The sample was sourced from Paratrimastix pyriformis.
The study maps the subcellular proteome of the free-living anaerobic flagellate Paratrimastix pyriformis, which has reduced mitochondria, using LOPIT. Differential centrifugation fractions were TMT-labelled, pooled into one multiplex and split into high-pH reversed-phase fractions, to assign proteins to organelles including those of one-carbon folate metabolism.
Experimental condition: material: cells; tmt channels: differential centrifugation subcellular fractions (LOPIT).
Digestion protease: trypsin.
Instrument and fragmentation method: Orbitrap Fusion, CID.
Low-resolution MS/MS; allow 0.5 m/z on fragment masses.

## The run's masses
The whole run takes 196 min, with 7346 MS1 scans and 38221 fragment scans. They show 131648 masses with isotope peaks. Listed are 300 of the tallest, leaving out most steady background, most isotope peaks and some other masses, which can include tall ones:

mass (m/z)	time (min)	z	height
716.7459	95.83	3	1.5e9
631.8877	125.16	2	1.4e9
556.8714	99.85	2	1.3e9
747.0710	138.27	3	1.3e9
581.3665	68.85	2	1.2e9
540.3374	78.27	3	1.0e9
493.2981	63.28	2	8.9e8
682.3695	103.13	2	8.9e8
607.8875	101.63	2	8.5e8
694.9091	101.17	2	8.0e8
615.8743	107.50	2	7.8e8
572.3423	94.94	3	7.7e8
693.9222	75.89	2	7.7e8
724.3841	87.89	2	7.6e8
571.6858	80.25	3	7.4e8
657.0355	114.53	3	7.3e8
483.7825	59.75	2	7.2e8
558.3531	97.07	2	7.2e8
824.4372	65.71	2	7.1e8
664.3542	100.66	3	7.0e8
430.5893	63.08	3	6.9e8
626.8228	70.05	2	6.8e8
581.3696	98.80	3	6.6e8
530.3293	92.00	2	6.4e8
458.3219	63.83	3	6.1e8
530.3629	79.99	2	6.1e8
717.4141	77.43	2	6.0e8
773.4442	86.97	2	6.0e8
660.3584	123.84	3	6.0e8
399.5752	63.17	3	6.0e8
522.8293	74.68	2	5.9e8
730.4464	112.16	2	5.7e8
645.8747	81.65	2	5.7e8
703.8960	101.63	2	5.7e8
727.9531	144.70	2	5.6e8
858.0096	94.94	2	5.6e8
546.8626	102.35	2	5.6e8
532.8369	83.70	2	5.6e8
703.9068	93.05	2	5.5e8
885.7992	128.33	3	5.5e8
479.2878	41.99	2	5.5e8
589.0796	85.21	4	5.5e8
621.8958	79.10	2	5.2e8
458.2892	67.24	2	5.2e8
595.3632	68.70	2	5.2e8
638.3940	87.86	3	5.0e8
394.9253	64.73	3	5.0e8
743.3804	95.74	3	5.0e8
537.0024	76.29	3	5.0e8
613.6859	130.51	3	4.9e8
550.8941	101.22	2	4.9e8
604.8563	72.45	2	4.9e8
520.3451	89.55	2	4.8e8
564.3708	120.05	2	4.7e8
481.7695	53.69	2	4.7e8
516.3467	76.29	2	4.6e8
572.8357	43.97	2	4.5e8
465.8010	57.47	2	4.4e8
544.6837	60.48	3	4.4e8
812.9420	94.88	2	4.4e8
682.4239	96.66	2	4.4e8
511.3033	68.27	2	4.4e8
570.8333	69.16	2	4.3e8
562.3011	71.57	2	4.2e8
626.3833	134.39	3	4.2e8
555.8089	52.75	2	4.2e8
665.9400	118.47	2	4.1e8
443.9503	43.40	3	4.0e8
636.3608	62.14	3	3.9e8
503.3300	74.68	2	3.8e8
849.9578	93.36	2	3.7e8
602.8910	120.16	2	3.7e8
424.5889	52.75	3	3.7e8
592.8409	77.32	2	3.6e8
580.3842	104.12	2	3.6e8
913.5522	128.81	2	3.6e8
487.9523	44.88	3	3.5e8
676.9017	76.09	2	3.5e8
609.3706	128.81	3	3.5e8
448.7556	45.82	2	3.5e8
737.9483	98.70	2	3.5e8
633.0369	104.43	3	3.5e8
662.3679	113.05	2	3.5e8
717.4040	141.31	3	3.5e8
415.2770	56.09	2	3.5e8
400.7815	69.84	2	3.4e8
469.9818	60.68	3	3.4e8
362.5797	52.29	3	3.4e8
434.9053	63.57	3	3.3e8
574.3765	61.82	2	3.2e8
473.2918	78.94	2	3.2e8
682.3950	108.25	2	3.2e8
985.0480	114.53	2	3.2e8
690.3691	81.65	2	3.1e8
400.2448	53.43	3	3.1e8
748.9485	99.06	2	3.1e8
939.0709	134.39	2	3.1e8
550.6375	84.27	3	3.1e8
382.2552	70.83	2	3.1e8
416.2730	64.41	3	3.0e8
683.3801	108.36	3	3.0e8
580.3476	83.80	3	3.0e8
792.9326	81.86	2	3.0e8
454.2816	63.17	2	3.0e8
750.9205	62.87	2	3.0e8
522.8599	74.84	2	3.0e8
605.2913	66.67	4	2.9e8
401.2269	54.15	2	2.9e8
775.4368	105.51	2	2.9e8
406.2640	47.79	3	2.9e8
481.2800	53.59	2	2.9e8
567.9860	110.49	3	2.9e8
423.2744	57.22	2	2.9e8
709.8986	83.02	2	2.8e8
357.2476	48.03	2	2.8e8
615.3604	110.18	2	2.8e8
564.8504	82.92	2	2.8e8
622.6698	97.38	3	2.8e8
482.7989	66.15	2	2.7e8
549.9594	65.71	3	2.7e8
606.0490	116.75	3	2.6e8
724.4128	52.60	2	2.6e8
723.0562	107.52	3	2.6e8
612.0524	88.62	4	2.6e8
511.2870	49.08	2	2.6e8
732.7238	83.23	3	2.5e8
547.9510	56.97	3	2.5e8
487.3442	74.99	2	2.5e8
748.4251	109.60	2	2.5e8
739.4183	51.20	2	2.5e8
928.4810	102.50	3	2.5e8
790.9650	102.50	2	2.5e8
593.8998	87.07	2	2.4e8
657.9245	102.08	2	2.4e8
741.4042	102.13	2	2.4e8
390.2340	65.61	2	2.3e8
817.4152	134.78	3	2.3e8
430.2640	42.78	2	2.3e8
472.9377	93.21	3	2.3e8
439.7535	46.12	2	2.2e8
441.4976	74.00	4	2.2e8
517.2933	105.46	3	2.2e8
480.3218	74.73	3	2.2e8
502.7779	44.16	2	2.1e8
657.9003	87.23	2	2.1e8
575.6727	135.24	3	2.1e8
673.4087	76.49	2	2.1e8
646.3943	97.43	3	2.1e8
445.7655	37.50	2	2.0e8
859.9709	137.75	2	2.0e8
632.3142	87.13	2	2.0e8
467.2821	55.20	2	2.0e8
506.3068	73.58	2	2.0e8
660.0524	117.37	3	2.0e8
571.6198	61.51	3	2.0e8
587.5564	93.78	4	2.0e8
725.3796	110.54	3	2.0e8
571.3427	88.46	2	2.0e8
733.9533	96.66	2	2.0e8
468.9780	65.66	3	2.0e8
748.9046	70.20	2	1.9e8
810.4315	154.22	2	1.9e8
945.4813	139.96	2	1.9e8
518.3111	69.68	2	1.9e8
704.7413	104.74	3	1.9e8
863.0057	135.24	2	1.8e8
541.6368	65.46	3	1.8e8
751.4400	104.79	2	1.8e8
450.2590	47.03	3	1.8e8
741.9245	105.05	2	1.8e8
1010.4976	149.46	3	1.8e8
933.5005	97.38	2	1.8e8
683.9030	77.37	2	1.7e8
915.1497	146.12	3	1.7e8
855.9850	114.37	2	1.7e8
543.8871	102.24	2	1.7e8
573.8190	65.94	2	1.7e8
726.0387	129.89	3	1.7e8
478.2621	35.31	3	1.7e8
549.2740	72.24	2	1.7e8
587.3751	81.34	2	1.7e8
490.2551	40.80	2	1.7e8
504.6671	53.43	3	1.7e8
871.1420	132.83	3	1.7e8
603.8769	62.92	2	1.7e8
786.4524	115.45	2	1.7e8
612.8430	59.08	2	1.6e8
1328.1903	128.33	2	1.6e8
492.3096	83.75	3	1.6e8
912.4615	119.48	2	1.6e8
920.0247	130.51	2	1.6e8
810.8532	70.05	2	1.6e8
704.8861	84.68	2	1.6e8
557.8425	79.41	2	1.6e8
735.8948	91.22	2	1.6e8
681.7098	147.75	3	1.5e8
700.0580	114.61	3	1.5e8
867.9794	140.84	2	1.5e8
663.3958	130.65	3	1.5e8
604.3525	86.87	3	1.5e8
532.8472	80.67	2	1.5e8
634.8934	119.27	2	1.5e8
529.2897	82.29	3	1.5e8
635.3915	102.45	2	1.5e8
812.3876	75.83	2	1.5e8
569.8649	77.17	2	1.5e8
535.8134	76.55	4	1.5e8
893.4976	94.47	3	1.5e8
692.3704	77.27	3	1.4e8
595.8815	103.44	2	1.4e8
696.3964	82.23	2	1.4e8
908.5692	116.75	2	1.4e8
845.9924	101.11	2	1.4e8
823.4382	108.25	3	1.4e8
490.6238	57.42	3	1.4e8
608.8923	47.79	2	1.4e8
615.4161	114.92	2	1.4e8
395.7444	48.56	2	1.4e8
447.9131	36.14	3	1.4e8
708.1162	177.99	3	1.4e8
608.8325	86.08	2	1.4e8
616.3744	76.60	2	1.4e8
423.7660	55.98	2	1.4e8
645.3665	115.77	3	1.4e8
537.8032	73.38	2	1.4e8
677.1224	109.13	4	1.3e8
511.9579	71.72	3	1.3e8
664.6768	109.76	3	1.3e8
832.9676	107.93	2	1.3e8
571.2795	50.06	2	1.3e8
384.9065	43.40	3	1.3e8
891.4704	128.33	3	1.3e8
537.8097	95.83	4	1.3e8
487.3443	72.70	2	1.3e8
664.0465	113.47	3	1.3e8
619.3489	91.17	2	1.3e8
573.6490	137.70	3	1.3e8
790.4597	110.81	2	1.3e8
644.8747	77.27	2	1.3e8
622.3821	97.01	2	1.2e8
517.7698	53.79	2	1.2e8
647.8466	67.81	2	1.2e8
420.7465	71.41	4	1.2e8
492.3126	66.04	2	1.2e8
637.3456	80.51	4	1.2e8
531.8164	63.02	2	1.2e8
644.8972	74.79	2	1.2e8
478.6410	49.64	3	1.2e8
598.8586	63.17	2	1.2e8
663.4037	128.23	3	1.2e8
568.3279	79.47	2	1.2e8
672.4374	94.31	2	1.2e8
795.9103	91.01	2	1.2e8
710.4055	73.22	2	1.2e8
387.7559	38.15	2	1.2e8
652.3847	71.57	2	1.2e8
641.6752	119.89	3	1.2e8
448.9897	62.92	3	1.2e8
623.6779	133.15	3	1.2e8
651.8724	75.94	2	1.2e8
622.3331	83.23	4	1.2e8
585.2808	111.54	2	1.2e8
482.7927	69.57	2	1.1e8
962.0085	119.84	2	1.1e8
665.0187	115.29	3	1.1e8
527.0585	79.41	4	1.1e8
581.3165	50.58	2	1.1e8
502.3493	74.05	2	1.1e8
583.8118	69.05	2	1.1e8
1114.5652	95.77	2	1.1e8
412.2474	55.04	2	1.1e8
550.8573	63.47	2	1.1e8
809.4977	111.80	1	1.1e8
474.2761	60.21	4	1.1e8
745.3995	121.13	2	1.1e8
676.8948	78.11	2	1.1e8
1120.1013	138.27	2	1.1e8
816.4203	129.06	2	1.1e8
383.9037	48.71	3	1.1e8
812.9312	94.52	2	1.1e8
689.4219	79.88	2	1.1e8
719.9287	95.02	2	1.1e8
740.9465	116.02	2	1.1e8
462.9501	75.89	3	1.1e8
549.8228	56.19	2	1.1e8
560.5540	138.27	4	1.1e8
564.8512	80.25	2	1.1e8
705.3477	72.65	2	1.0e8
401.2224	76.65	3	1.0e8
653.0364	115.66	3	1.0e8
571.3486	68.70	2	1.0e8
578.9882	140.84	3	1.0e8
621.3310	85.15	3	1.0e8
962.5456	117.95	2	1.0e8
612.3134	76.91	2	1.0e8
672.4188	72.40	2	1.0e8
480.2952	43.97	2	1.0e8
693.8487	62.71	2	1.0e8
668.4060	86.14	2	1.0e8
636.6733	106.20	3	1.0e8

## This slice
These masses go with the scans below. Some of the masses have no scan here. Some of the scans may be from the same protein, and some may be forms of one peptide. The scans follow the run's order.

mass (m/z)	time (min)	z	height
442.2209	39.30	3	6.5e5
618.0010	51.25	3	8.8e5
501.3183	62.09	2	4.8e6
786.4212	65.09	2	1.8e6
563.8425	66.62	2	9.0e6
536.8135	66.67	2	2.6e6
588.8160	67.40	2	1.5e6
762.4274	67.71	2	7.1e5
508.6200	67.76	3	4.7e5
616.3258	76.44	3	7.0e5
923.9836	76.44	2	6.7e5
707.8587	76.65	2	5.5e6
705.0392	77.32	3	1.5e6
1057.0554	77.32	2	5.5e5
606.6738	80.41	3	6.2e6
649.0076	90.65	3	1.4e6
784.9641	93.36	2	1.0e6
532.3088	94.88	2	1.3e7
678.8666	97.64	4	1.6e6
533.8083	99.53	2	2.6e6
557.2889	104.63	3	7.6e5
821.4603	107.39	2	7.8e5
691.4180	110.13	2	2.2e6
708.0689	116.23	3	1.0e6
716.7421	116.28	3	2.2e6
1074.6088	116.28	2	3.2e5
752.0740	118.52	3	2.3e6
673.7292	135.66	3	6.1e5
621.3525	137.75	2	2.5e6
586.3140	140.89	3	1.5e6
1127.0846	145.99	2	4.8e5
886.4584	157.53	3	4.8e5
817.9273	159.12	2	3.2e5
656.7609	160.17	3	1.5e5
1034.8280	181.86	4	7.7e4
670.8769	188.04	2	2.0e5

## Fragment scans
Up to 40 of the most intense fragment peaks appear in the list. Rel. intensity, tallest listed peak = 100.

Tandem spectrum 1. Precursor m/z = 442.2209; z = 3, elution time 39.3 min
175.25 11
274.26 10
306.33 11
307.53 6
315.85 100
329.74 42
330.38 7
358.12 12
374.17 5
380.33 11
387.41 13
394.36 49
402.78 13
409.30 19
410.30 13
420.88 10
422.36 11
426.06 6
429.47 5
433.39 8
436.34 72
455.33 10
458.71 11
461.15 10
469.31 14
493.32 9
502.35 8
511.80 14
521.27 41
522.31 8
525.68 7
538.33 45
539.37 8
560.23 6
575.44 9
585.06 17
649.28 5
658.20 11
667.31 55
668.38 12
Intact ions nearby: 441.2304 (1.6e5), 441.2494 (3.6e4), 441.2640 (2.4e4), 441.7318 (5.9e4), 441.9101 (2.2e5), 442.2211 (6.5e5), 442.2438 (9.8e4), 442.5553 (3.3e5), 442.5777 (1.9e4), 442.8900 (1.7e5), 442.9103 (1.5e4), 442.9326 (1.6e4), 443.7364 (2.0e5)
Assigned peaks: {"436.34": "parent-18^3", "667.31": "y5", "394.36": "b4^2", "538.33": "y4", "329.74": "b3^2", "521.27": "b2", "409.30": "y3", "402.78": "y6^2", "358.12": "b1", "668.38": "y5 13C", "458.71": "b5^2", "175.25": "y1", "658.20": "b3", "493.32": "a2 or b6-18^2", "539.37": "y4 13C", "502.35": "b6^2", "522.31": "b2 13C", "649.28": "y5-18"}
Call: [TMT6plex]-QYHEESFR
Estimated confidence: confident, 99%
Protein: Pre-mRNA-splicing factor SYF1 (PAPYR_5977, A0ABQ8ULS6)

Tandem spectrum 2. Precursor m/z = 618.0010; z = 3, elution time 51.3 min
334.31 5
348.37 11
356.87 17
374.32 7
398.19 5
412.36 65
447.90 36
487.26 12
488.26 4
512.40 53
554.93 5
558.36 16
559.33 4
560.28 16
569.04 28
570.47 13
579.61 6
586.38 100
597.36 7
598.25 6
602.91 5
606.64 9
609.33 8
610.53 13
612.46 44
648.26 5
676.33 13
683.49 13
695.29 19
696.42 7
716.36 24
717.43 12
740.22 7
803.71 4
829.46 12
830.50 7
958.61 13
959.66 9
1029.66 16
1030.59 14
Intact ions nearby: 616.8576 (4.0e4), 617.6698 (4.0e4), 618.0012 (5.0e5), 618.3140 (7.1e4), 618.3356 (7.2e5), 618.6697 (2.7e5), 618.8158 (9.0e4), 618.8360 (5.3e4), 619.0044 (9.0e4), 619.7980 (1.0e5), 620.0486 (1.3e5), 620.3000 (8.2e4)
Assigned peaks: {"412.36": "b5^2", "512.40": "b7^2", "447.90": "b6^2", "569.04": "b8^2", "716.36": "y6", "695.29": "b4", "558.36": "b3", "1029.66": "y9", "570.47": "y10-18^2", "683.49": "b10^2", "610.53": "b9-18^2", "958.61": "y8", "829.46": "y7", "717.43": "y6 13C", "487.26": "y4", "348.37": "b4^2", "959.66": "y8 13C", "374.32": "y3", "696.42": "b4 13C", "830.50": "y7 13C", "597.36": "y5-18", "740.22": "b11^2", "579.61": "y10^2", "559.33": "b3 13C", "488.26": "y4 13C"}
Call: [TMT6plex]-EAQHQAELTQIQAR
Estimated confidence: confident, 99%
Protein: Kinesin-like protein (PAPYR_5627, A0ABQ8UHD6)

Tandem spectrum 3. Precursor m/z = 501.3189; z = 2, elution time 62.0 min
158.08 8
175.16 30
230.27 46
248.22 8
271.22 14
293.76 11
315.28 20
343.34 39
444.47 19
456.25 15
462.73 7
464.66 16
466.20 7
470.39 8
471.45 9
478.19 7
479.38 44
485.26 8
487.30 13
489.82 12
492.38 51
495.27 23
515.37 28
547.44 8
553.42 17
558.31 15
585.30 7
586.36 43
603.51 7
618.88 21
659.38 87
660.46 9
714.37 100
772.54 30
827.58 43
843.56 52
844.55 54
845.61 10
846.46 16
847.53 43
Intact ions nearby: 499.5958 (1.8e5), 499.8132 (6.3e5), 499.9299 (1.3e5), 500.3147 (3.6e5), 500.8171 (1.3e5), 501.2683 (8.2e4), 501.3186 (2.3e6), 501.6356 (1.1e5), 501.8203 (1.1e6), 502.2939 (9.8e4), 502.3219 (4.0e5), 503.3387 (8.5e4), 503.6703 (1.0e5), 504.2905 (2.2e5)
Assigned peaks: {"714.37": "b5", "659.38": "y6", "492.38": "parent-18^2", "827.58": "b6", "586.36": "b4", "343.34": "b1", "175.16": "y1", "515.37": "b3", "315.28": "a1", "558.31": "y5", "271.22": "y2-17", "487.30": "y4", "660.46": "y6 13C", "158.08": "y1-17", "470.39": "y4-17"}
Call: [TMT6plex]-LTAAQIR
Estimated confidence: probable, 90%
Close rivals: [TMT6plex]-LTAAQLR [unlikely, 5%]
Protein: Cation-transporting ATPase (PAPYR_2461, A0ABQ8UPB3)

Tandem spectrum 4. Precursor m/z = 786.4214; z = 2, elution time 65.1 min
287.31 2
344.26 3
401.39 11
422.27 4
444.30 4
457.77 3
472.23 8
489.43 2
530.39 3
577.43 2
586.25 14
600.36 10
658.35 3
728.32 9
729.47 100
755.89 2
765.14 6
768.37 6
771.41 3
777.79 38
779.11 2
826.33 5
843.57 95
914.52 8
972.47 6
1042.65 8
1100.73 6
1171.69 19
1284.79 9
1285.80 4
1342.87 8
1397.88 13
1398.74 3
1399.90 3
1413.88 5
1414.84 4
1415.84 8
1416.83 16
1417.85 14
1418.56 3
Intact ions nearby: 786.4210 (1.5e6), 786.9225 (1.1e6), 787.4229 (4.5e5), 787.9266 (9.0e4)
Assigned peaks: {"729.47": "y6", "843.57": "b6", "777.79": "parent-18^2", "1171.69": "b9", "1397.88": "b11", "401.39": "y3", "600.36": "b4", "728.32": "b5", "1284.79": "b10", "914.52": "b7", "1042.65": "b8", "472.23": "b3", "972.47": "y8", "1100.73": "y9", "444.30": "a3", "344.26": "b2", "658.35": "y5", "530.39": "y4", "1398.74": "b11 13C", "287.31": "b1"}
Call: [TMT6plex]-GGQQQDAQELLR
Estimated confidence: confident, 99%
Protein: Cell wall regulatory locus protein (PAPYR_3051, A0ABQ8UNN9)

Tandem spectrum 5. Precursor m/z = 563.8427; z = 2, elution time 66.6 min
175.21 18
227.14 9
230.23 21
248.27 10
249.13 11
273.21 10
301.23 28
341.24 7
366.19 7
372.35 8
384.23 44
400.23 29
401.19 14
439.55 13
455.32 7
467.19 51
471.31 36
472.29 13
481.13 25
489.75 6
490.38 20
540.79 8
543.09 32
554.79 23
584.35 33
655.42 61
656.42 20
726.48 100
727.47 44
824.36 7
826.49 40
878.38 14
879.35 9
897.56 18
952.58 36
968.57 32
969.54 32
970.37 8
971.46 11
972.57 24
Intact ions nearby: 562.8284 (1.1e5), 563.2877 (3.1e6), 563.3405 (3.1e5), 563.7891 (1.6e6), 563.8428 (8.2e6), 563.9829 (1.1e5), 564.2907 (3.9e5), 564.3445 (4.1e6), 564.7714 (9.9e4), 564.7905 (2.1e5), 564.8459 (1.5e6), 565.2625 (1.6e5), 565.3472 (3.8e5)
Assigned peaks: {"726.48": "b6", "655.42": "b5", "384.23": "y3-17", "727.47": "y7", "826.49": "y8", "952.58": "b8", "471.31": "b3", "584.35": "b4", "400.23": "b2", "301.23": "b1", "554.79": "parent-18^2", "656.42": "y6", "175.21": "y1", "401.19": "y3", "472.29": "y4", "273.21": "a1", "372.35": "a2", "455.32": "y4-17"}
Call: [TMT6plex]-AVALAAPER
Estimated confidence: confident, 99%
Protein: Tail specific protease domain-containing protein (PAPYR_5963, A0ABQ8UIP2)

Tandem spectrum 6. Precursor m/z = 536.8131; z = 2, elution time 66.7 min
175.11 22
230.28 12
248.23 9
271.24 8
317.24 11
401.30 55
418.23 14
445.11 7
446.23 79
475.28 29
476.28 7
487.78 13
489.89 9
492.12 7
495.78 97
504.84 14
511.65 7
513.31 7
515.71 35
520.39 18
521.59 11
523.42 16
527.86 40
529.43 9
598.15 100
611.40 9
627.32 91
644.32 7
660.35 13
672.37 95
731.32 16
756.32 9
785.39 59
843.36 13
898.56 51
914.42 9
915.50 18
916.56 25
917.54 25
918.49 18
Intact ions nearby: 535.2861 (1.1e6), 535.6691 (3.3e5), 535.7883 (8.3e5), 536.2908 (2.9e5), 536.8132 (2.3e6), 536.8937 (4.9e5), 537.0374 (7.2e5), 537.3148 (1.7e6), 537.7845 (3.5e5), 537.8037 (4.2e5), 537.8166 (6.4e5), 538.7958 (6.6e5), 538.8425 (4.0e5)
Assigned peaks: {"672.37": "b4", "627.32": "y5", "446.23": "b2", "785.39": "b5", "401.30": "y3", "898.56": "b6", "527.86": "parent-18^2", "175.11": "y1", "418.23": "a2", "317.24": "b1", "756.32": "y6", "271.24": "y2-17", "513.31": "y4-17", "644.32": "a4"}
Call: [TMT6plex]-SEPEILR
Estimated confidence: likely, 65%
Close rivals: [TMT6plex]-SEPELLR [unlikely, 15%]
Protein: Polycystic kidney disease 2 (PAPYR_6083, A0ABQ8UG74), if the peptide is right

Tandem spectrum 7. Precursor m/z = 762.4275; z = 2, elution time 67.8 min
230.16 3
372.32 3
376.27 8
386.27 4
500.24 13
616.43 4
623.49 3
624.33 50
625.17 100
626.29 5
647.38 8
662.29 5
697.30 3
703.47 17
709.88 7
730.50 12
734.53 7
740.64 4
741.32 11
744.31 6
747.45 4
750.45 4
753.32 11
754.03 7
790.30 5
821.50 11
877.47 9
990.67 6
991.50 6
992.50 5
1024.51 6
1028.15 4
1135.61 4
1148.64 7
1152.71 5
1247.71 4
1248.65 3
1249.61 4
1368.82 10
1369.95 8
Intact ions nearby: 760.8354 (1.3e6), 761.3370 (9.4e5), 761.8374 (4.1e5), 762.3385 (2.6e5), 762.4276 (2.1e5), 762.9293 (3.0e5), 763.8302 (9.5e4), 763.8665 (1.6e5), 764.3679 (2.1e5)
Assigned peaks: {"703.47": "y4", "500.24": "b3", "821.50": "b6", "753.32": "parent-18^2", "877.47": "y6", "376.27": "y1", "647.38": "b4", "734.53": "b5", "1148.64": "b9", "1024.51": "y7", "1152.71": "y8", "1135.61": "y8-17", "372.32": "b2"}
Call: [TMT6plex]-AAQFSSPTEK[TMT6plex]
Estimated confidence: confident, 99%
Protein: Pre-mRNA-splicing factor SYF1 (PAPYR_5977, A0ABQ8ULS6)

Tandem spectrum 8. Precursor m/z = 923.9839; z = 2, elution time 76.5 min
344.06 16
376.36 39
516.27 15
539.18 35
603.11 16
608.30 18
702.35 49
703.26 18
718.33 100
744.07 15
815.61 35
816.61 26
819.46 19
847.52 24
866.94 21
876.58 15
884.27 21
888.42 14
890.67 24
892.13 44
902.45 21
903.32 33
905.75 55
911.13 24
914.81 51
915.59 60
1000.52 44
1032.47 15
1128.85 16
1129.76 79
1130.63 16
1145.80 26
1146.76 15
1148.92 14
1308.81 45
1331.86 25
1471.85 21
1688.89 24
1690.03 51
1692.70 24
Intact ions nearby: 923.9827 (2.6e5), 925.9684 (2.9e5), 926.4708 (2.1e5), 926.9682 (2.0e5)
Assigned peaks: {"718.33": "b5", "1129.76": "y8", "914.81": "parent-18^2", "702.35": "y3 or y11^2", "1308.81": "b11", "1000.52": "y7", "376.36": "y1", "815.61": "y4", "539.18": "y2", "1145.80": "b10", "1331.86": "y10", "847.52": "b6", "1471.85": "b12", "819.46": "a6", "344.06": "b1", "1128.85": "b10-17", "1130.63": "y8 13C", "1146.76": "b10 13C", "1032.47": "b9", "516.27": "b3", "876.58": "a7"}
Call: [TMT6plex]-NTASDEGGAIYYK[TMT6plex]
Estimated confidence: confident, 99%
Protein: Serine/threonine-protein kinase EDR1 (PAPYR_400, A0ABQ8UVL4)

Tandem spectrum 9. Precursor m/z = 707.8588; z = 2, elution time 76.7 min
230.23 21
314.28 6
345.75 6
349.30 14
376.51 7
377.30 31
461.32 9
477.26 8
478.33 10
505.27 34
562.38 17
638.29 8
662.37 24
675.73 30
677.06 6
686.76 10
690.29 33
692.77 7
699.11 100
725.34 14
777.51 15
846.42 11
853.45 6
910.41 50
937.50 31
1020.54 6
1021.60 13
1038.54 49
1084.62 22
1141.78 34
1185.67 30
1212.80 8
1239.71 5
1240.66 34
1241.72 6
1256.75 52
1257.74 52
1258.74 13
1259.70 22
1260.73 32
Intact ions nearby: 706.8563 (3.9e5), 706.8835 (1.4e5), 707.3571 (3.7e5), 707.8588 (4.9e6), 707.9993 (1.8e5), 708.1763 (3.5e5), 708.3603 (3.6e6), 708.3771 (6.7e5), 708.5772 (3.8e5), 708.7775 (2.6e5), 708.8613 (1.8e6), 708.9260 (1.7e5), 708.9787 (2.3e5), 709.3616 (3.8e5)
Assigned peaks: {"699.11": "parent-18^2", "910.41": "y8", "1038.54": "y9", "505.27": "b2", "1240.66": "b9", "690.29": "b4", "377.30": "b1", "937.50": "b6", "662.37": "a4", "1084.62": "b7", "562.38": "b3", "777.51": "b5", "349.30": "a1", "725.34": "y6", "1021.60": "y9-17", "478.33": "y4", "461.32": "y4-17", "477.26": "a2", "638.29": "y5", "1020.54": "y9-18", "853.45": "y7", "1241.72": "b9 13C", "314.28": "y3-17"}
Call: [TMT6plex]-FQGQSC[Carbamidomethyl]FGVR
Estimated confidence: confident, 99%
Protein: Cell wall regulatory locus protein (PAPYR_3051, A0ABQ8UNN9)

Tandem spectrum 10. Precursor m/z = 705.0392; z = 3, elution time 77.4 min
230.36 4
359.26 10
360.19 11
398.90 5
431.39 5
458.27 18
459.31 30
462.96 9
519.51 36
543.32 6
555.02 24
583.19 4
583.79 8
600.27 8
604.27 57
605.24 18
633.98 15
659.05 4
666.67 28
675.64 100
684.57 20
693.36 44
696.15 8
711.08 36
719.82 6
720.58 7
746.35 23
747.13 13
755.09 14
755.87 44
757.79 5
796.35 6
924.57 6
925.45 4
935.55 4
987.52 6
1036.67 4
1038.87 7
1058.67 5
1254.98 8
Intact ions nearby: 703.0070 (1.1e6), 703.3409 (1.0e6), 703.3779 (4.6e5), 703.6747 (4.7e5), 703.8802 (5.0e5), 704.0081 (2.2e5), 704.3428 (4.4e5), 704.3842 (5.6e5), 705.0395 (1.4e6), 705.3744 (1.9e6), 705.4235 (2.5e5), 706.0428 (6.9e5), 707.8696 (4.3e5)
Assigned peaks: {"675.64": "b13-18^2 or y6", "604.27": "y5", "755.87": "b15^2", "519.51": "b9^2", "711.08": "b14-18^2", "555.02": "b10^2", "746.35": "y7", "684.57": "b13^2", "605.24": "y5 13C", "633.98": "b12^2", "462.96": "b8^2", "600.27": "b5", "719.82": "b14^2", "987.52": "y10-18", "924.57": "b8", "543.32": "b4", "796.35": "b7"}
Call: [TMT6plex]-GNAAGPVQIAGTTAAPTC[Carbamidomethyl]AR
Estimated confidence: probable, 90%
Protein: C1 family cathepsin B20 (PAPYR_8095, A0ABQ8UIH0)

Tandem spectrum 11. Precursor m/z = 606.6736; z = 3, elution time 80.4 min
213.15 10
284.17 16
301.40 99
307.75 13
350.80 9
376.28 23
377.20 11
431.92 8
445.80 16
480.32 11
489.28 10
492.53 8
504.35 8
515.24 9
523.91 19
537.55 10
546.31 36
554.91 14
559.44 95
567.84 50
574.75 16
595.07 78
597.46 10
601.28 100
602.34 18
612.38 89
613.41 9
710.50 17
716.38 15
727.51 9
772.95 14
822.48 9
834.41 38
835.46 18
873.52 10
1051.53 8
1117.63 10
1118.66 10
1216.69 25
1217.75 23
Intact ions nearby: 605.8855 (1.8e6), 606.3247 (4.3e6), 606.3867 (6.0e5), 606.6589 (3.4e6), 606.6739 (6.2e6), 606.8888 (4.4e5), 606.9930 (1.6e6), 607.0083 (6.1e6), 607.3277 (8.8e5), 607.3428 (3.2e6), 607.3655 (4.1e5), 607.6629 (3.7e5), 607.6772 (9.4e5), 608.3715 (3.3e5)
Assigned peaks: {"612.38": "y6", "595.07": "b8-18^2", "546.31": "y10^2 or b7^2", "710.50": "b4-17 or y7-17", "445.80": "b5^2", "716.38": "b11^2", "772.95": "b12^2", "307.75": "b3^2", "597.46": "b3-17", "489.28": "b6^2", "537.55": "b7-18^2 or y10-18^2", "873.52": "b5-17", "613.41": "y6 13C", "515.24": "y5", "727.51": "b4 or y7", "822.48": "b13^2"}
Call: [TMT6plex]-RVELYSNDPAGIVR
Estimated confidence: confident, 99%
Protein: Pre-mRNA-splicing factor SYF1 (PAPYR_5977, A0ABQ8ULS6)

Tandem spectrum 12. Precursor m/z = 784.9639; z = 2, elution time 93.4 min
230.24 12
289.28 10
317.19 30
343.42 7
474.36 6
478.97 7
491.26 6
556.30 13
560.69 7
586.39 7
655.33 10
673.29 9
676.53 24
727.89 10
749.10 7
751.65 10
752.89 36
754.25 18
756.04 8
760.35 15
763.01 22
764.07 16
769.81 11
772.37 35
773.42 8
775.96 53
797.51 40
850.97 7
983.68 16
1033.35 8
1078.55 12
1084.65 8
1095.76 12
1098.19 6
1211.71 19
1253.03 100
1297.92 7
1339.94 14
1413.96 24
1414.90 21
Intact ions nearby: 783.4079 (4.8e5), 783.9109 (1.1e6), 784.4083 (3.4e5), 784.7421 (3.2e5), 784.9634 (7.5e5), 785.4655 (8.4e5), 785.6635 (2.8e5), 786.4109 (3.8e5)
Assigned peaks: {"1253.03": "y12", "775.96": "parent-18^2", "797.51": "y7", "772.37": "b6", "317.19": "b1", "754.25": "b6-18", "983.68": "y9", "289.28": "a1", "655.33": "b5-18", "673.29": "b5", "1084.65": "y10", "773.42": "b6 13C", "1297.92": "b11", "586.39": "b4"}
Call: [TMT6plex]-SPATSVPLTTIPR
Estimated confidence: confident, 99%
Protein: Trimethylguanosine synthase (PAPYR_1512, A0ABQ8UU17)

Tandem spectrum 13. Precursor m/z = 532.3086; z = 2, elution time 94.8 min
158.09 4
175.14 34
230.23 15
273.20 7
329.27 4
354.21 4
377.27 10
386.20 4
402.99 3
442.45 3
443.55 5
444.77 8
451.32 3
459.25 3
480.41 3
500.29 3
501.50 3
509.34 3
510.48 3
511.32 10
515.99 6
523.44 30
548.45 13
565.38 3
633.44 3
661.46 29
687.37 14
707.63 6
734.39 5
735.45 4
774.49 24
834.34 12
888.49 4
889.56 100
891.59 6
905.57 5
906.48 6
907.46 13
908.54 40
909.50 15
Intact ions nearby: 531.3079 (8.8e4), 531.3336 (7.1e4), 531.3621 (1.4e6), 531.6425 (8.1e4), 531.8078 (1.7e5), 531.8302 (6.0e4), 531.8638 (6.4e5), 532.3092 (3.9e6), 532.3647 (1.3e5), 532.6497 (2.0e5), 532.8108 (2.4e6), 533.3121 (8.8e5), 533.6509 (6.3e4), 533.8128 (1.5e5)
Assigned peaks: {"889.56": "b6", "175.14": "y1", "523.44": "parent-18^2", "661.46": "b4", "774.49": "b5", "687.37": "y6", "548.45": "b3", "377.27": "b1", "273.20": "y2-17", "386.20": "y3-17", "158.09": "y1-17", "633.44": "a4"}
Call: [TMT6plex]-FGNLLDR
Estimated confidence: confident, 99%
Protein: Pre-mRNA-splicing factor SYF1 (PAPYR_5977, A0ABQ8ULS6)

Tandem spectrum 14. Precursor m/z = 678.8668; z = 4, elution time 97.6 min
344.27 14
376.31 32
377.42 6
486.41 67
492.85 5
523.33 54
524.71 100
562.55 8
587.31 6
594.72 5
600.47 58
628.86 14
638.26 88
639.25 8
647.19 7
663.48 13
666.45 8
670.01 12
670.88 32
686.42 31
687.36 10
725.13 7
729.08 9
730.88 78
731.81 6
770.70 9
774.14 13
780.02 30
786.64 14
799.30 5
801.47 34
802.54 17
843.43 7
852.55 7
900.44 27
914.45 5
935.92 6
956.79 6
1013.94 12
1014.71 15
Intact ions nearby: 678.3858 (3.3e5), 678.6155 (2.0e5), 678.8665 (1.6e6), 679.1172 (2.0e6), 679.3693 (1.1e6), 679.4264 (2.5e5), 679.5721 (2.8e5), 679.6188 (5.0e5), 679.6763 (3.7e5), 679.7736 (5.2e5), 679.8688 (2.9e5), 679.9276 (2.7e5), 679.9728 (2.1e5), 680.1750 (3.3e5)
Assigned peaks: {"524.71": "b10^3", "638.26": "b13^3", "730.88": "b15^3", "486.41": "b9^3", "600.47": "b12^3", "523.33": "y2", "801.47": "y4", "376.31": "y1", "686.42": "y3", "900.44": "b12^2", "802.54": "y4 13C", "786.64": "b10^2", "628.86": "y8^2", "344.27": "b4^2", "1013.94": "b14^2 or y13^2", "770.70": "y11^2", "729.08": "b9^2", "562.55": "b11^3 or y7-18^2", "843.43": "b11^2", "956.79": "b13^2", "377.42": "y1 13C", "587.31": "b6^2", "914.45": "y5", "799.30": "b5-17"}
Call: [TMT6plex]-ERGDEK[TMT6plex]PADDLNLDYFK[TMT6plex]
Estimated confidence: confident, 99%
Protein: Cation-transporting ATPase (PAPYR_2461, A0ABQ8UPB3)

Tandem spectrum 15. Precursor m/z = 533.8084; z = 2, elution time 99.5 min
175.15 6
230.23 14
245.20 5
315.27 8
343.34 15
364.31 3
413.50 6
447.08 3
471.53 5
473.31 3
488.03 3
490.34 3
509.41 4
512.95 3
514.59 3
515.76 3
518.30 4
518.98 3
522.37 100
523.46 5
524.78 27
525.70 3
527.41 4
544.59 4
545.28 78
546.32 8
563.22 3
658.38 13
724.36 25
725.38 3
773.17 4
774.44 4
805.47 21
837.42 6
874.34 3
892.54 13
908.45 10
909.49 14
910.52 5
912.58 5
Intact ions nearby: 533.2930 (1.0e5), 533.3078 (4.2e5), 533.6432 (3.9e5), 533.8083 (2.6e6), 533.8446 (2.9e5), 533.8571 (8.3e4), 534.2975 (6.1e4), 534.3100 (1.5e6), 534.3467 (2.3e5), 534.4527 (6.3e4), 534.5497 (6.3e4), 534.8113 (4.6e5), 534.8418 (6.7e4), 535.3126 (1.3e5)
Assigned peaks: {"522.37": "y4", "545.28": "b3", "524.78": "parent-18^2", "724.36": "y6", "805.47": "b5", "343.34": "b1", "658.38": "b4", "892.54": "b6", "315.27": "a1", "546.32": "b3 13C", "175.15": "y1", "523.46": "y4 13C", "245.20": "y2-17", "527.41": "b3-18", "725.38": "y6 13C"}
Call: [TMT6plex]-ISDIFSR
Estimated confidence: confident, 98%
Protein: Tail specific protease domain-containing protein (PAPYR_5963, A0ABQ8UIP2)

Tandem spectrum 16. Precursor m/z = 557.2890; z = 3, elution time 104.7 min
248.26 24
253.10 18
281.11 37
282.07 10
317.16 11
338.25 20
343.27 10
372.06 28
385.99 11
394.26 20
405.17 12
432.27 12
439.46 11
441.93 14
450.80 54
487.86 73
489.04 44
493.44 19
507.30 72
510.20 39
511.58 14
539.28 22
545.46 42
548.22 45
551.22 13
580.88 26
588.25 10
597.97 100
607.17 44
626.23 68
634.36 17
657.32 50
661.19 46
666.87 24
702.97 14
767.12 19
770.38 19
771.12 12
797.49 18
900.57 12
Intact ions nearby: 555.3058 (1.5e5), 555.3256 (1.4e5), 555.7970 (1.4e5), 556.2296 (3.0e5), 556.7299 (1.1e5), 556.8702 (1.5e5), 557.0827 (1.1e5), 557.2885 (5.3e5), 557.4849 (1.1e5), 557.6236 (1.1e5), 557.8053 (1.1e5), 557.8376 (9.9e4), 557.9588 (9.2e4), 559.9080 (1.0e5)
Assigned peaks: {"507.30": "b7^2", "657.32": "y5", "510.20": "y4", "580.88": "b8^2", "666.87": "b10^2", "338.25": "y2", "770.38": "y6", "441.93": "b6-18^2 or y7-17^2", "900.57": "b6", "385.99": "y6^2"}
Call: [TMT6plex]-HFLGSELFGDYR
Estimated confidence: confident, 99%
Protein: Cation-transporting ATPase (PAPYR_2461, A0ABQ8UPB3)

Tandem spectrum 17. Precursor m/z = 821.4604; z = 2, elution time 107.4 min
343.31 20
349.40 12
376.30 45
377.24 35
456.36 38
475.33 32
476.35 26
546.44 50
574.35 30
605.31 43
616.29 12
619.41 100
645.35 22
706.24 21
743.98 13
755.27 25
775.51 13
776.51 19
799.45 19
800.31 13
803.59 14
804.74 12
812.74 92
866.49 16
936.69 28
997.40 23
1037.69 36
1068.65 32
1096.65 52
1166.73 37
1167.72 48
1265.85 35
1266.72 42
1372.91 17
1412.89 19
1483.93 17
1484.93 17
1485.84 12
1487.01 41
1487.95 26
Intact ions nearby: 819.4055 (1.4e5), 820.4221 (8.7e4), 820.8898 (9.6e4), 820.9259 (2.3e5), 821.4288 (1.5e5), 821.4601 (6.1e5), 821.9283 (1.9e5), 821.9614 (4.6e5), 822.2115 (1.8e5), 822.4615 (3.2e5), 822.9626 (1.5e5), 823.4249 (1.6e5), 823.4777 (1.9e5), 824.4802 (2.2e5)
Assigned peaks: {"812.74": "parent-18^2", "1096.65": "b7", "546.44": "y3", "1167.72": "b8", "376.30": "y1", "605.31": "b3", "1266.72": "b9", "1166.73": "y8", "1037.69": "y7", "1265.85": "y9", "475.33": "y2", "936.69": "y6", "997.40": "b6", "645.35": "y4", "706.24": "b4", "776.51": "y5", "866.49": "b5", "349.40": "a1"}
Call: [TMT6plex]-FVETC[Carbamidomethyl]MVAVK[TMT6plex]
Estimated confidence: confident, 99%
Protein: Cell wall regulatory locus protein (PAPYR_3051, A0ABQ8UNN9)

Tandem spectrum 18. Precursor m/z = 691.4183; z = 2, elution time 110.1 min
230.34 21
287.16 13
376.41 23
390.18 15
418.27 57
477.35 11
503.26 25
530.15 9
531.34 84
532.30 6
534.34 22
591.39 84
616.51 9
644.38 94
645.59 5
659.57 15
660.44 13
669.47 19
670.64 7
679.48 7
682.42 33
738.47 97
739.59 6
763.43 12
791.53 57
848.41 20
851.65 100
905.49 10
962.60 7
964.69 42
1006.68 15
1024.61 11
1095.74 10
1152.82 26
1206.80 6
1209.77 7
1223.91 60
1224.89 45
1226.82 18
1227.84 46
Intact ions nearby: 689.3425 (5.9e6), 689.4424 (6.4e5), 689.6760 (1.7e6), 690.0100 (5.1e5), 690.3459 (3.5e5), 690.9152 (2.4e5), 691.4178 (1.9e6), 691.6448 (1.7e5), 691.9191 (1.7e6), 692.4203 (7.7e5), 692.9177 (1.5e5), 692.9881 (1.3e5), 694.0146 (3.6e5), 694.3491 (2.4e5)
Assigned peaks: {"851.65": "y6", "738.47": "y5", "644.38": "b4", "591.39": "y4", "531.34": "b3", "418.27": "b2", "791.53": "b5", "964.69": "y7", "682.42": "parent-18^2", "503.26": "a3", "376.41": "y1", "534.34": "y3", "848.41": "b6", "390.18": "a2", "1006.68": "b8", "287.16": "b1", "477.35": "y2", "905.49": "b7", "1095.74": "y8", "739.59": "y5 13C", "532.30": "b3 13C"}
Call: [TMT6plex]-GMILFGGTK[TMT6plex]
Estimated confidence: confident, 99%
Protein: Cation-transporting ATPase (PAPYR_2461, A0ABQ8UPB3)

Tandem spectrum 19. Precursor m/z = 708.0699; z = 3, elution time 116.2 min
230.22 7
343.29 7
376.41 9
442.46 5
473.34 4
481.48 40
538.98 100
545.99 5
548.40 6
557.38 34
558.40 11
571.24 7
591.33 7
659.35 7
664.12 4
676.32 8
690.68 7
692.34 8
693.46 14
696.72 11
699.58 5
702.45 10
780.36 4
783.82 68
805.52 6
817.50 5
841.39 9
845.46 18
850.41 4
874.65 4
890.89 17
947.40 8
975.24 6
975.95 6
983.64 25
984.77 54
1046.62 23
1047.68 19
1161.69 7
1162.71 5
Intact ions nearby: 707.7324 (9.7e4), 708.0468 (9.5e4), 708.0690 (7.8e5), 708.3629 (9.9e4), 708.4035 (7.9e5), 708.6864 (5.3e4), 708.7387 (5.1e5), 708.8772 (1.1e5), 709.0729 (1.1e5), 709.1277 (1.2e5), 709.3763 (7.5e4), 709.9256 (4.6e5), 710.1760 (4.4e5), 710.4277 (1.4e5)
Assigned peaks: {"538.98": "y7^2", "783.82": "y11^2", "481.48": "y6^2", "557.38": "b3", "1046.62": "b7", "1047.68": "b7 13C", "890.89": "y13^2", "558.40": "b3 13C", "702.45": "parent-18^3", "841.39": "y12^2", "376.41": "y1", "692.34": "y4", "343.29": "b1", "659.35": "b9^2", "1161.69": "b8", "591.33": "y3", "805.52": "y5", "817.50": "b5", "442.46": "b2", "1162.71": "b8 13C"}
Call: [TMT6plex]-LVDFLNDDRLTSQK[TMT6plex]
Estimated confidence: confident, 98%
Protein: Pre-mRNA-splicing factor SYF1 (PAPYR_5977, A0ABQ8ULS6)

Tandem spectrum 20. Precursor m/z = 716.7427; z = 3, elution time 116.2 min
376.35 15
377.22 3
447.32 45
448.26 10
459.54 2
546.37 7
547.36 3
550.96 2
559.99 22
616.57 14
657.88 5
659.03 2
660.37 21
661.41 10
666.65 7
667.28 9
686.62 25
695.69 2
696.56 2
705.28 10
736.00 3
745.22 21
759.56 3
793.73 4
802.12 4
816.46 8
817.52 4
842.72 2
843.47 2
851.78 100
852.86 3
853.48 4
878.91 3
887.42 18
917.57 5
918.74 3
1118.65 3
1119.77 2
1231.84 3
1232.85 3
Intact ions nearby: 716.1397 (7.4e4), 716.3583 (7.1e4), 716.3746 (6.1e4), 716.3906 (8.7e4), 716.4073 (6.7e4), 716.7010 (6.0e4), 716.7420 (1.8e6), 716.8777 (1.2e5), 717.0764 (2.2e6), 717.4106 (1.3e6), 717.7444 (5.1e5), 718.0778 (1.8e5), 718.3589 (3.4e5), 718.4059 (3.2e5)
Assigned peaks: {"851.78": "b15^2", "447.32": "y2", "686.62": "b12-18^2", "559.99": "b9^2", "660.37": "b4 or y4", "745.22": "y13^2 or b13^2", "887.42": "b16^2", "376.35": "y1", "616.57": "b10^2", "448.26": "y2 13C", "667.28": "b11^2", "816.46": "y6", "546.37": "y3", "917.57": "y7", "817.52": "y6 13C", "802.12": "b14^2", "1118.65": "b9", "918.74": "y7 13C", "377.22": "y1 13C", "759.56": "y5", "547.36": "y3 13C", "1119.77": "b9 13C"}
Call: [TMT6plex]-SLMVTGDNALTGVNVAK[TMT6plex]
Estimated confidence: confident, 99%
Protein: Cation-transporting ATPase (PAPYR_2461, A0ABQ8UPB3)

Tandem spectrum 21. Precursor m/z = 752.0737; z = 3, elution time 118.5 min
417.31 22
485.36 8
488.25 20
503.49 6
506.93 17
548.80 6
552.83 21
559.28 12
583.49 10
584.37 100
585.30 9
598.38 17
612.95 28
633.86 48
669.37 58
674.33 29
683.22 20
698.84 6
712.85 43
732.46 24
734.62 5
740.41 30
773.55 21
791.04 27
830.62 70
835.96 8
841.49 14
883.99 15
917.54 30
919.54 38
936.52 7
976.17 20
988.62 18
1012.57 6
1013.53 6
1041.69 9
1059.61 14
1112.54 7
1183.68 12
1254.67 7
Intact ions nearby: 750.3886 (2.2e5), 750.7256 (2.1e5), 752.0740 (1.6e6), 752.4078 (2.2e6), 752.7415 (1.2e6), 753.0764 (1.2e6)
Assigned peaks: {"584.37": "b4", "830.62": "y8", "669.37": "b12^2", "633.86": "b11^2", "712.85": "b13^2", "919.54": "b18^2", "917.54": "y9", "674.33": "y6", "791.04": "b15^2", "732.46": "b14-18^2", "417.31": "y3", "773.55": "y7", "976.17": "b19^2", "488.25": "y4", "988.62": "y10", "598.38": "b10^2", "883.99": "b17^2", "1059.61": "y11", "559.28": "y5", "585.30": "b4 13C", "485.36": "b3", "835.96": "y17^2", "936.52": "b8", "548.80": "b9^2"}
Call: [TMT6plex]-VGVVPPSAC[Carbamidomethyl]VAASGVDAALER
Estimated confidence: confident, 99%
Protein: Uncharacterized protein (PAPYR_5159, A0ABQ8UI53)

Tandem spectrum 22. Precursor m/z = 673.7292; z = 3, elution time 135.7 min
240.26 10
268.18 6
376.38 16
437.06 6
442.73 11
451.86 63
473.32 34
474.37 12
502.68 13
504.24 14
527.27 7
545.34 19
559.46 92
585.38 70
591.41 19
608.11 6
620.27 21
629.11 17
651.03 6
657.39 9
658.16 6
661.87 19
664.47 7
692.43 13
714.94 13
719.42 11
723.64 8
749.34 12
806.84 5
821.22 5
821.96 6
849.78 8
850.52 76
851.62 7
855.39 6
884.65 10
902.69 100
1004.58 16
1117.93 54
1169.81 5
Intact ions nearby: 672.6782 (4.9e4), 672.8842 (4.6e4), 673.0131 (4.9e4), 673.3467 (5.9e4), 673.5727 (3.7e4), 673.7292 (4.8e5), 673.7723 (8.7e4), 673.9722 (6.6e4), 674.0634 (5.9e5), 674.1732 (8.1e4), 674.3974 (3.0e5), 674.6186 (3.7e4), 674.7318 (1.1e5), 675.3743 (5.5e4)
Assigned peaks: {"902.69": "y6", "559.46": "b9^2", "850.52": "b6", "585.38": "y9^2", "451.86": "y6^2", "591.41": "y3", "1004.58": "b8", "376.38": "y1", "504.24": "y2", "692.43": "y4", "714.94": "b12^2", "502.68": "b8^2", "719.42": "b5", "884.65": "y6-18", "851.62": "b6 13C", "664.47": "b11^2", "821.96": "y14^2", "651.03": "y10^2", "608.11": "b10^2", "1169.81": "y9"}
Call: [TMT6plex]-FAASIMPGIPLTSQK[TMT6plex]
Estimated confidence: confident, 99%
Protein: Uncharacterized protein (PAPYR_7947, A0ABQ8UBR6)

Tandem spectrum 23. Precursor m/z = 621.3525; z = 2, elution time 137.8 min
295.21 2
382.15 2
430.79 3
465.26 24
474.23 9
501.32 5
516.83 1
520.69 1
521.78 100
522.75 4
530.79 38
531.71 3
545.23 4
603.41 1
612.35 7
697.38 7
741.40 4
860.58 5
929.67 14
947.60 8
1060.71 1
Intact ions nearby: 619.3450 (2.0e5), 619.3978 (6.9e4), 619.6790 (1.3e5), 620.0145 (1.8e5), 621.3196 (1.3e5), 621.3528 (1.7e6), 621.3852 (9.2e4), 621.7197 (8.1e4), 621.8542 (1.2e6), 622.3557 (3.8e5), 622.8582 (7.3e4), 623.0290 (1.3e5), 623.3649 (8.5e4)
Assigned peaks: {"929.67": "b7-18", "947.60": "b7", "697.38": "b5", "612.35": "parent-18^2", "860.58": "b6", "501.32": "b3", "545.23": "y4", "741.40": "y6", "382.15": "y3", "295.21": "y2", "1060.71": "b8"}
Call: [TMT6plex]-TGLPVYSLY
Estimated confidence: confident, 99%
Protein: Cell wall regulatory locus protein (PAPYR_3051, A0ABQ8UNN9)

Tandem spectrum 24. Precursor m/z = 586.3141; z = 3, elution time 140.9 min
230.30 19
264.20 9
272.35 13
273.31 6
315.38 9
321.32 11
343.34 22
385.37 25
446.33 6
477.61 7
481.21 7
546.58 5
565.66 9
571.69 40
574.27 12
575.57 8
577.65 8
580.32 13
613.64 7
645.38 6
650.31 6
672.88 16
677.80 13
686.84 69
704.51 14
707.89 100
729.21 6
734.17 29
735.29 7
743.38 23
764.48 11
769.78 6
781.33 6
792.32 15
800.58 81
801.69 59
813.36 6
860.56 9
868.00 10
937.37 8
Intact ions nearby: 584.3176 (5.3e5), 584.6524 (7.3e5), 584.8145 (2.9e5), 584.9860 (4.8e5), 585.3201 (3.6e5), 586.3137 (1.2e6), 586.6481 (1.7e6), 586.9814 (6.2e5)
Assigned peaks: none made
Call: no reliable match

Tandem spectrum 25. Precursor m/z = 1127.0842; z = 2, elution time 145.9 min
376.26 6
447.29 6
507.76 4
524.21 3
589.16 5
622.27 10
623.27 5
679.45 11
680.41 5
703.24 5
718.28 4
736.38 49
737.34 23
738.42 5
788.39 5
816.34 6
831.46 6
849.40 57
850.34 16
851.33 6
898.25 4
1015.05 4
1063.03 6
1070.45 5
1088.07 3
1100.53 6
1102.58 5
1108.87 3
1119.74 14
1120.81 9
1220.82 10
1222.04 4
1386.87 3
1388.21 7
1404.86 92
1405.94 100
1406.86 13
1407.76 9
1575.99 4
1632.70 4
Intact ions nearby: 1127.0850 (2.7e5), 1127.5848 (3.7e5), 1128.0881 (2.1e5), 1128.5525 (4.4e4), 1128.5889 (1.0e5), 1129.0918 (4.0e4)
Assigned peaks: {"1405.94": "y11 13C", "1404.86": "y11", "849.40": "b8", "736.38": "b7", "737.34": "b7 13C", "850.34": "b8 13C", "1119.74": "y8", "679.45": "b6", "622.27": "b5", "1220.82": "y9", "1120.81": "y8 13C", "831.46": "b8-18", "447.29": "y2", "376.26": "y1", "788.39": "y5", "1102.58": "y8-17", "680.41": "b6 13C", "623.27": "b5 13C", "703.24": "y11^2", "898.25": "y15^2", "718.28": "b7-18", "1386.87": "y11-18"}
Call: [Acetyl]-STLDYGGLPSTPFSNNIAK[TMT6plex]
Estimated confidence: confident, 99%
Protein: Uncharacterized protein (PAPYR_10955, A0ABQ8U8N3)

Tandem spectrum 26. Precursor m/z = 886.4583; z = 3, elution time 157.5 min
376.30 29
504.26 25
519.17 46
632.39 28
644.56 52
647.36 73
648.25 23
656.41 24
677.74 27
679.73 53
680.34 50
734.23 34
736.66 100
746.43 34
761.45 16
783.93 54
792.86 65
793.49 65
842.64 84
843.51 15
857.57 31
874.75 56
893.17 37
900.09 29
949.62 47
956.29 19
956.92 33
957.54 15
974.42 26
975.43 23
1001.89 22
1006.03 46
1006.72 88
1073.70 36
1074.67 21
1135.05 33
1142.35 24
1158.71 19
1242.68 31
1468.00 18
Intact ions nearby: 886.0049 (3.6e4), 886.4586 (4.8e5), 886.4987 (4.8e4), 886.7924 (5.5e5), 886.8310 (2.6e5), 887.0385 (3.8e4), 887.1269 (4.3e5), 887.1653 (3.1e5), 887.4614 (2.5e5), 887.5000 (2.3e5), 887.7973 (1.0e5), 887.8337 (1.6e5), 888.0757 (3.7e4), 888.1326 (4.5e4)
Assigned peaks: {"736.66": "b13^2", "842.64": "b15^2", "647.36": "y5", "792.86": "b14^2", "783.93": "b14-18^2", "679.73": "b12^2", "644.56": "b11^2", "1006.03": "b18^2", "519.17": "y4", "1073.70": "y9", "746.43": "y6", "956.92": "b17^2", "1135.05": "b20^2", "900.09": "b16^2", "974.42": "y8", "648.25": "y5 13C", "1074.67": "y9 13C"}
Call: [TMT6plex]-TDQGGDADAQVALLVDLVQEQSR
Estimated confidence: probable, 90%
Protein: Polycystic kidney disease 2 (PAPYR_6083, A0ABQ8UG74)

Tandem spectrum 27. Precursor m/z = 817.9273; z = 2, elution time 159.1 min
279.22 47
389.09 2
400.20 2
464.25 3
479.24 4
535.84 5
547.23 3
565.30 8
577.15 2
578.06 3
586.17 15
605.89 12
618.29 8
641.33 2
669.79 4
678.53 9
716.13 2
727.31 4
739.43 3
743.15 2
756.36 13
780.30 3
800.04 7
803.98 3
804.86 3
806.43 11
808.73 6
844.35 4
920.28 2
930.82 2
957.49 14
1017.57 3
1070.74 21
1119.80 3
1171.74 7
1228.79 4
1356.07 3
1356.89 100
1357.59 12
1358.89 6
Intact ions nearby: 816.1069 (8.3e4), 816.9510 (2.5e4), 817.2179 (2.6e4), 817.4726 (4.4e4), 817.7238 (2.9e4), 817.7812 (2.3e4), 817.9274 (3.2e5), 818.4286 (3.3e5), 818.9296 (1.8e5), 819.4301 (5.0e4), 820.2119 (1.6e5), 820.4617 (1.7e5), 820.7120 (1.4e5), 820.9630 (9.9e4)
Assigned peaks: none made
Call: no reliable match

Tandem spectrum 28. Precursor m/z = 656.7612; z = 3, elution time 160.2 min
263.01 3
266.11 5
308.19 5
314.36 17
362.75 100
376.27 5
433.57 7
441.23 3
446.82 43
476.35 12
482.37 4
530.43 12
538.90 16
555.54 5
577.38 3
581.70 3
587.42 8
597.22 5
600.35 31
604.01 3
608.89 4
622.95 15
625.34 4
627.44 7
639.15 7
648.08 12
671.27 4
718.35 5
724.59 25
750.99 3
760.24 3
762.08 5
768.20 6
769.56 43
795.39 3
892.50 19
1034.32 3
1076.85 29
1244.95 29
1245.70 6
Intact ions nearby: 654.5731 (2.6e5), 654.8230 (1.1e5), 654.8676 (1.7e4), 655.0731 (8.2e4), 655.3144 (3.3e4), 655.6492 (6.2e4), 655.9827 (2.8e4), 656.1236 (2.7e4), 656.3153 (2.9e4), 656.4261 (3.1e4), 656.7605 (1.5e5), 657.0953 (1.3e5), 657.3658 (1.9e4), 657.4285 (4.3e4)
Assigned peaks: {"362.75": "y5^2", "769.56": "b5", "446.82": "y7^2", "600.35": "y10^2", "1244.95": "b10", "1076.85": "b8", "724.59": "y5", "892.50": "y7", "314.36": "y4^2", "538.90": "b8^2", "622.95": "b10^2", "648.08": "y11-18^2", "530.43": "y3", "587.42": "b9^2", "627.44": "y4", "376.27": "y1", "482.37": "b7^2", "795.39": "y6"}
Call: [TMT6plex]-LLSLLPPLPAPPPGK[TMT6plex]
Estimated confidence: confident, 99%
Protein: Cell wall regulatory locus protein (PAPYR_3051, A0ABQ8UNN9)

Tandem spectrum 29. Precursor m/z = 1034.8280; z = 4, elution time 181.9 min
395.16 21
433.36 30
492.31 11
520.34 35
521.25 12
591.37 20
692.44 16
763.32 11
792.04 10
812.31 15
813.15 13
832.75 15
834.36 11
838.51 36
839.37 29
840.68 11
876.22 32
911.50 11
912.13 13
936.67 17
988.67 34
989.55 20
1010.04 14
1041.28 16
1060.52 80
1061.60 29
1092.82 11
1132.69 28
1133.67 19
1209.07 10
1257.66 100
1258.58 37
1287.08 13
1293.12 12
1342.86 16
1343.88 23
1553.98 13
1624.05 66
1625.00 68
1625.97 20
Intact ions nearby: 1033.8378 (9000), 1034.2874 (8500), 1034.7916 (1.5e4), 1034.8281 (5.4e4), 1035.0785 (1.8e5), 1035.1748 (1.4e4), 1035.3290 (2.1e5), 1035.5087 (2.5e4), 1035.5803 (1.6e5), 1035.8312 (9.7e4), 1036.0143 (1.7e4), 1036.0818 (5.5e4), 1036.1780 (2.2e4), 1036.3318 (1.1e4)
Assigned peaks: {"1257.66": "y27^2", "1060.52": "y23^2", "1625.00": "b13 13C", "1624.05": "b13", "520.34": "y3", "433.36": "y2", "1132.69": "b8", "1343.88": "b25-18^2", "591.37": "y4", "1133.67": "b8 13C", "936.67": "b6", "1342.86": "b10", "692.44": "y5", "1293.12": "y28^2", "521.25": "y3 13C", "1209.07": "y26^2"}
Call: [TMT6plex]-YFLDPAPVPLPIAPPAEPPAPVGPATAAAAAAAAATASGK[TMT6plex]
Estimated confidence: probable, 90%
Protein: Cell wall regulatory locus protein (PAPYR_3051, A0ABQ8UNN9)

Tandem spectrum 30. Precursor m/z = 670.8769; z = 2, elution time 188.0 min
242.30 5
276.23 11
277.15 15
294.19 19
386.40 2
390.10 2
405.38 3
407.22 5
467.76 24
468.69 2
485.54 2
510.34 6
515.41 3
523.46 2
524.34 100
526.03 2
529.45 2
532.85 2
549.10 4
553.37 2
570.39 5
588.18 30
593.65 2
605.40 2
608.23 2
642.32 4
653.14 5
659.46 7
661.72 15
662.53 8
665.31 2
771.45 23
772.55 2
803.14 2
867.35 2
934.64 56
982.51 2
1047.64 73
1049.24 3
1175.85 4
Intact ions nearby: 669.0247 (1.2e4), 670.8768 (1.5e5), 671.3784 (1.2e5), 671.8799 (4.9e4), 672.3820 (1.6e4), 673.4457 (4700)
Assigned peaks: {"1047.64": "b6", "934.64": "b5", "771.45": "b4", "294.19": "y2", "661.72": "parent-18^2", "277.15": "y2-17", "276.23": "y2-18", "570.39": "y4", "407.22": "y3", "1175.85": "b7", "642.32": "b3", "529.45": "b2", "772.55": "b4 13C"}
Call: [TMT6plex]-LWLEYIQF
Estimated confidence: confident, 99%
Protein: Pre-mRNA-splicing factor SYF1 (PAPYR_5977, A0ABQ8ULS6)

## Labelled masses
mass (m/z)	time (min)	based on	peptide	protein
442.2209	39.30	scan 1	[TMT6plex]-QYHEESFR	Pre-mRNA-splicing factor SYF1 (A0ABQ8ULS6)
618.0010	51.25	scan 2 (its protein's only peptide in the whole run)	[TMT6plex]-EAQHQAELTQIQAR	Kinesin-like protein (A0ABQ8UHD6) (rests on one peptide)
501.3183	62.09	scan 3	[TMT6plex]-LTAAQIR	Cation-transporting ATPase (A0ABQ8UPB3)
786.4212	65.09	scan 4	[TMT6plex]-GGQQQDAQELLR	Cell wall regulatory locus protein (A0ABQ8UNN9)
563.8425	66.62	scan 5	[TMT6plex]-AVALAAPER	Tail specific protease domain-containing protein (A0ABQ8UIP2)
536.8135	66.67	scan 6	[TMT6plex]-SEPEILR (uncertain)	Polycystic kidney disease 2 (A0ABQ8UG74), if the peptide is right
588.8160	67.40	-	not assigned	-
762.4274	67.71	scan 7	[TMT6plex]-AAQFSSPTEK[TMT6plex]	Pre-mRNA-splicing factor SYF1 (A0ABQ8ULS6)
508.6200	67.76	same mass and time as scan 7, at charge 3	[TMT6plex]-AAQFSSPTEK[TMT6plex]	Pre-mRNA-splicing factor SYF1 (A0ABQ8ULS6)
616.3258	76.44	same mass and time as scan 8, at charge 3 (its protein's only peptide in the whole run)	[TMT6plex]-NTASDEGGAIYYK[TMT6plex]	Serine/threonine-protein kinase EDR1 (A0ABQ8UVL4) (rests on one peptide)
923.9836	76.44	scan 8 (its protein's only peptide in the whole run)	[TMT6plex]-NTASDEGGAIYYK[TMT6plex]	Serine/threonine-protein kinase EDR1 (A0ABQ8UVL4) (rests on one peptide)
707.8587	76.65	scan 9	[TMT6plex]-FQGQSC[Carbamidomethyl]FGVR	Cell wall regulatory locus protein (A0ABQ8UNN9)
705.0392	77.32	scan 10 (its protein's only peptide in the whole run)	[TMT6plex]-GNAAGPVQIAGTTAAPTC[Carbamidomethyl]AR	C1 family cathepsin B20 (A0ABQ8UIH0) (rests on one peptide)
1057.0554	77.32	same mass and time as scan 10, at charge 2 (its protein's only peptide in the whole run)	[TMT6plex]-GNAAGPVQIAGTTAAPTC[Carbamidomethyl]AR	C1 family cathepsin B20 (A0ABQ8UIH0) (rests on one peptide)
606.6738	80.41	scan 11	[TMT6plex]-RVELYSNDPAGIVR	Pre-mRNA-splicing factor SYF1 (A0ABQ8ULS6)
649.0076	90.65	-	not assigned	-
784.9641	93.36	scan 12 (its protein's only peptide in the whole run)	[TMT6plex]-SPATSVPLTTIPR	Trimethylguanosine synthase (A0ABQ8UU17) (rests on one peptide)
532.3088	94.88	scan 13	[TMT6plex]-FGNLLDR	Pre-mRNA-splicing factor SYF1 (A0ABQ8ULS6)
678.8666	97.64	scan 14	[TMT6plex]-ERGDEK[TMT6plex]PADDLNLDYFK[TMT6plex]	Cation-transporting ATPase (A0ABQ8UPB3)
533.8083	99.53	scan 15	[TMT6plex]-ISDIFSR	Tail specific protease domain-containing protein (A0ABQ8UIP2)
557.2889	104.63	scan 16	[TMT6plex]-HFLGSELFGDYR	Cation-transporting ATPase (A0ABQ8UPB3)
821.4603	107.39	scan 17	[TMT6plex]-FVETC[Carbamidomethyl]MVAVK[TMT6plex]	Cell wall regulatory locus protein (A0ABQ8UNN9)
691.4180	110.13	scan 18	[TMT6plex]-GMILFGGTK[TMT6plex]	Cation-transporting ATPase (A0ABQ8UPB3)
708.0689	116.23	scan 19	[TMT6plex]-LVDFLNDDRLTSQK[TMT6plex]	Pre-mRNA-splicing factor SYF1 (A0ABQ8ULS6)
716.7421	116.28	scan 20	[TMT6plex]-SLMVTGDNALTGVNVAK[TMT6plex]	Cation-transporting ATPase (A0ABQ8UPB3)
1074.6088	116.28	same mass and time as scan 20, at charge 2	[TMT6plex]-SLMVTGDNALTGVNVAK[TMT6plex]	Cation-transporting ATPase (A0ABQ8UPB3)
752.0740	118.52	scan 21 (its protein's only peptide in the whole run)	[TMT6plex]-VGVVPPSAC[Carbamidomethyl]VAASGVDAALER	Uncharacterized protein (A0ABQ8UI53) (rests on one peptide)
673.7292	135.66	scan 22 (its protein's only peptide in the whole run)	[TMT6plex]-FAASIMPGIPLTSQK[TMT6plex]	Uncharacterized protein (A0ABQ8UBR6) (rests on one peptide)
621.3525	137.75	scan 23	[TMT6plex]-TGLPVYSLY	Cell wall regulatory locus protein (A0ABQ8UNN9)
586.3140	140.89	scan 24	not assigned	-
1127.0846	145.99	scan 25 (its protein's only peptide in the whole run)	[Acetyl]-STLDYGGLPSTPFSNNIAK[TMT6plex]	Uncharacterized protein (A0ABQ8U8N3) (rests on one peptide)
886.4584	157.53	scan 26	[TMT6plex]-TDQGGDADAQVALLVDLVQEQSR	Polycystic kidney disease 2 (A0ABQ8UG74)
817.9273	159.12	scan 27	not assigned	-
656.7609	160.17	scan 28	[TMT6plex]-LLSLLPPLPAPPPGK[TMT6plex]	Cell wall regulatory locus protein (A0ABQ8UNN9)
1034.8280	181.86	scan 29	[TMT6plex]-YFLDPAPVPLPIAPPAEPPAPVGPATAAAAAAAAATASGK[TMT6plex]	Cell wall regulatory locus protein (A0ABQ8UNN9)
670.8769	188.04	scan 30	[TMT6plex]-LWLEYIQF	Pre-mRNA-splicing factor SYF1 (A0ABQ8ULS6)

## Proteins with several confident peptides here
- Scans 1, 7, 11, 13, 19 and 30: 6 peptides of Pre-mRNA-splicing factor SYF1 (PAPYR_5977, A0ABQ8ULS6). These scans cover residues 95-102, 184-197, 303-309, 332-345, 505-512 and 664-673 of its 905 residues.
- Scans 3, 14, 16, 18 and 20: 5 peptides of Cation-transporting ATPase (PAPYR_2461, A0ABQ8UPB3). These scans cover residues 72-88, 372-380, 796-819 and 953-964 of its 1042 residues.
- Scans 4, 9, 17, 23, 28 and 29: 6 peptides of Cell wall regulatory locus protein (PAPYR_3051, A0ABQ8UNN9). These scans cover residues 141-149, 361-370, 623-632, 712-751, 816-827 and 1555-1569 of its 1778 residues.
- Scans 5 and 15: 2 peptides of Tail specific protease domain-containing protein (PAPYR_5963, A0ABQ8UIP2). These scans cover residues 109-115 and 336-344 of its 678 residues.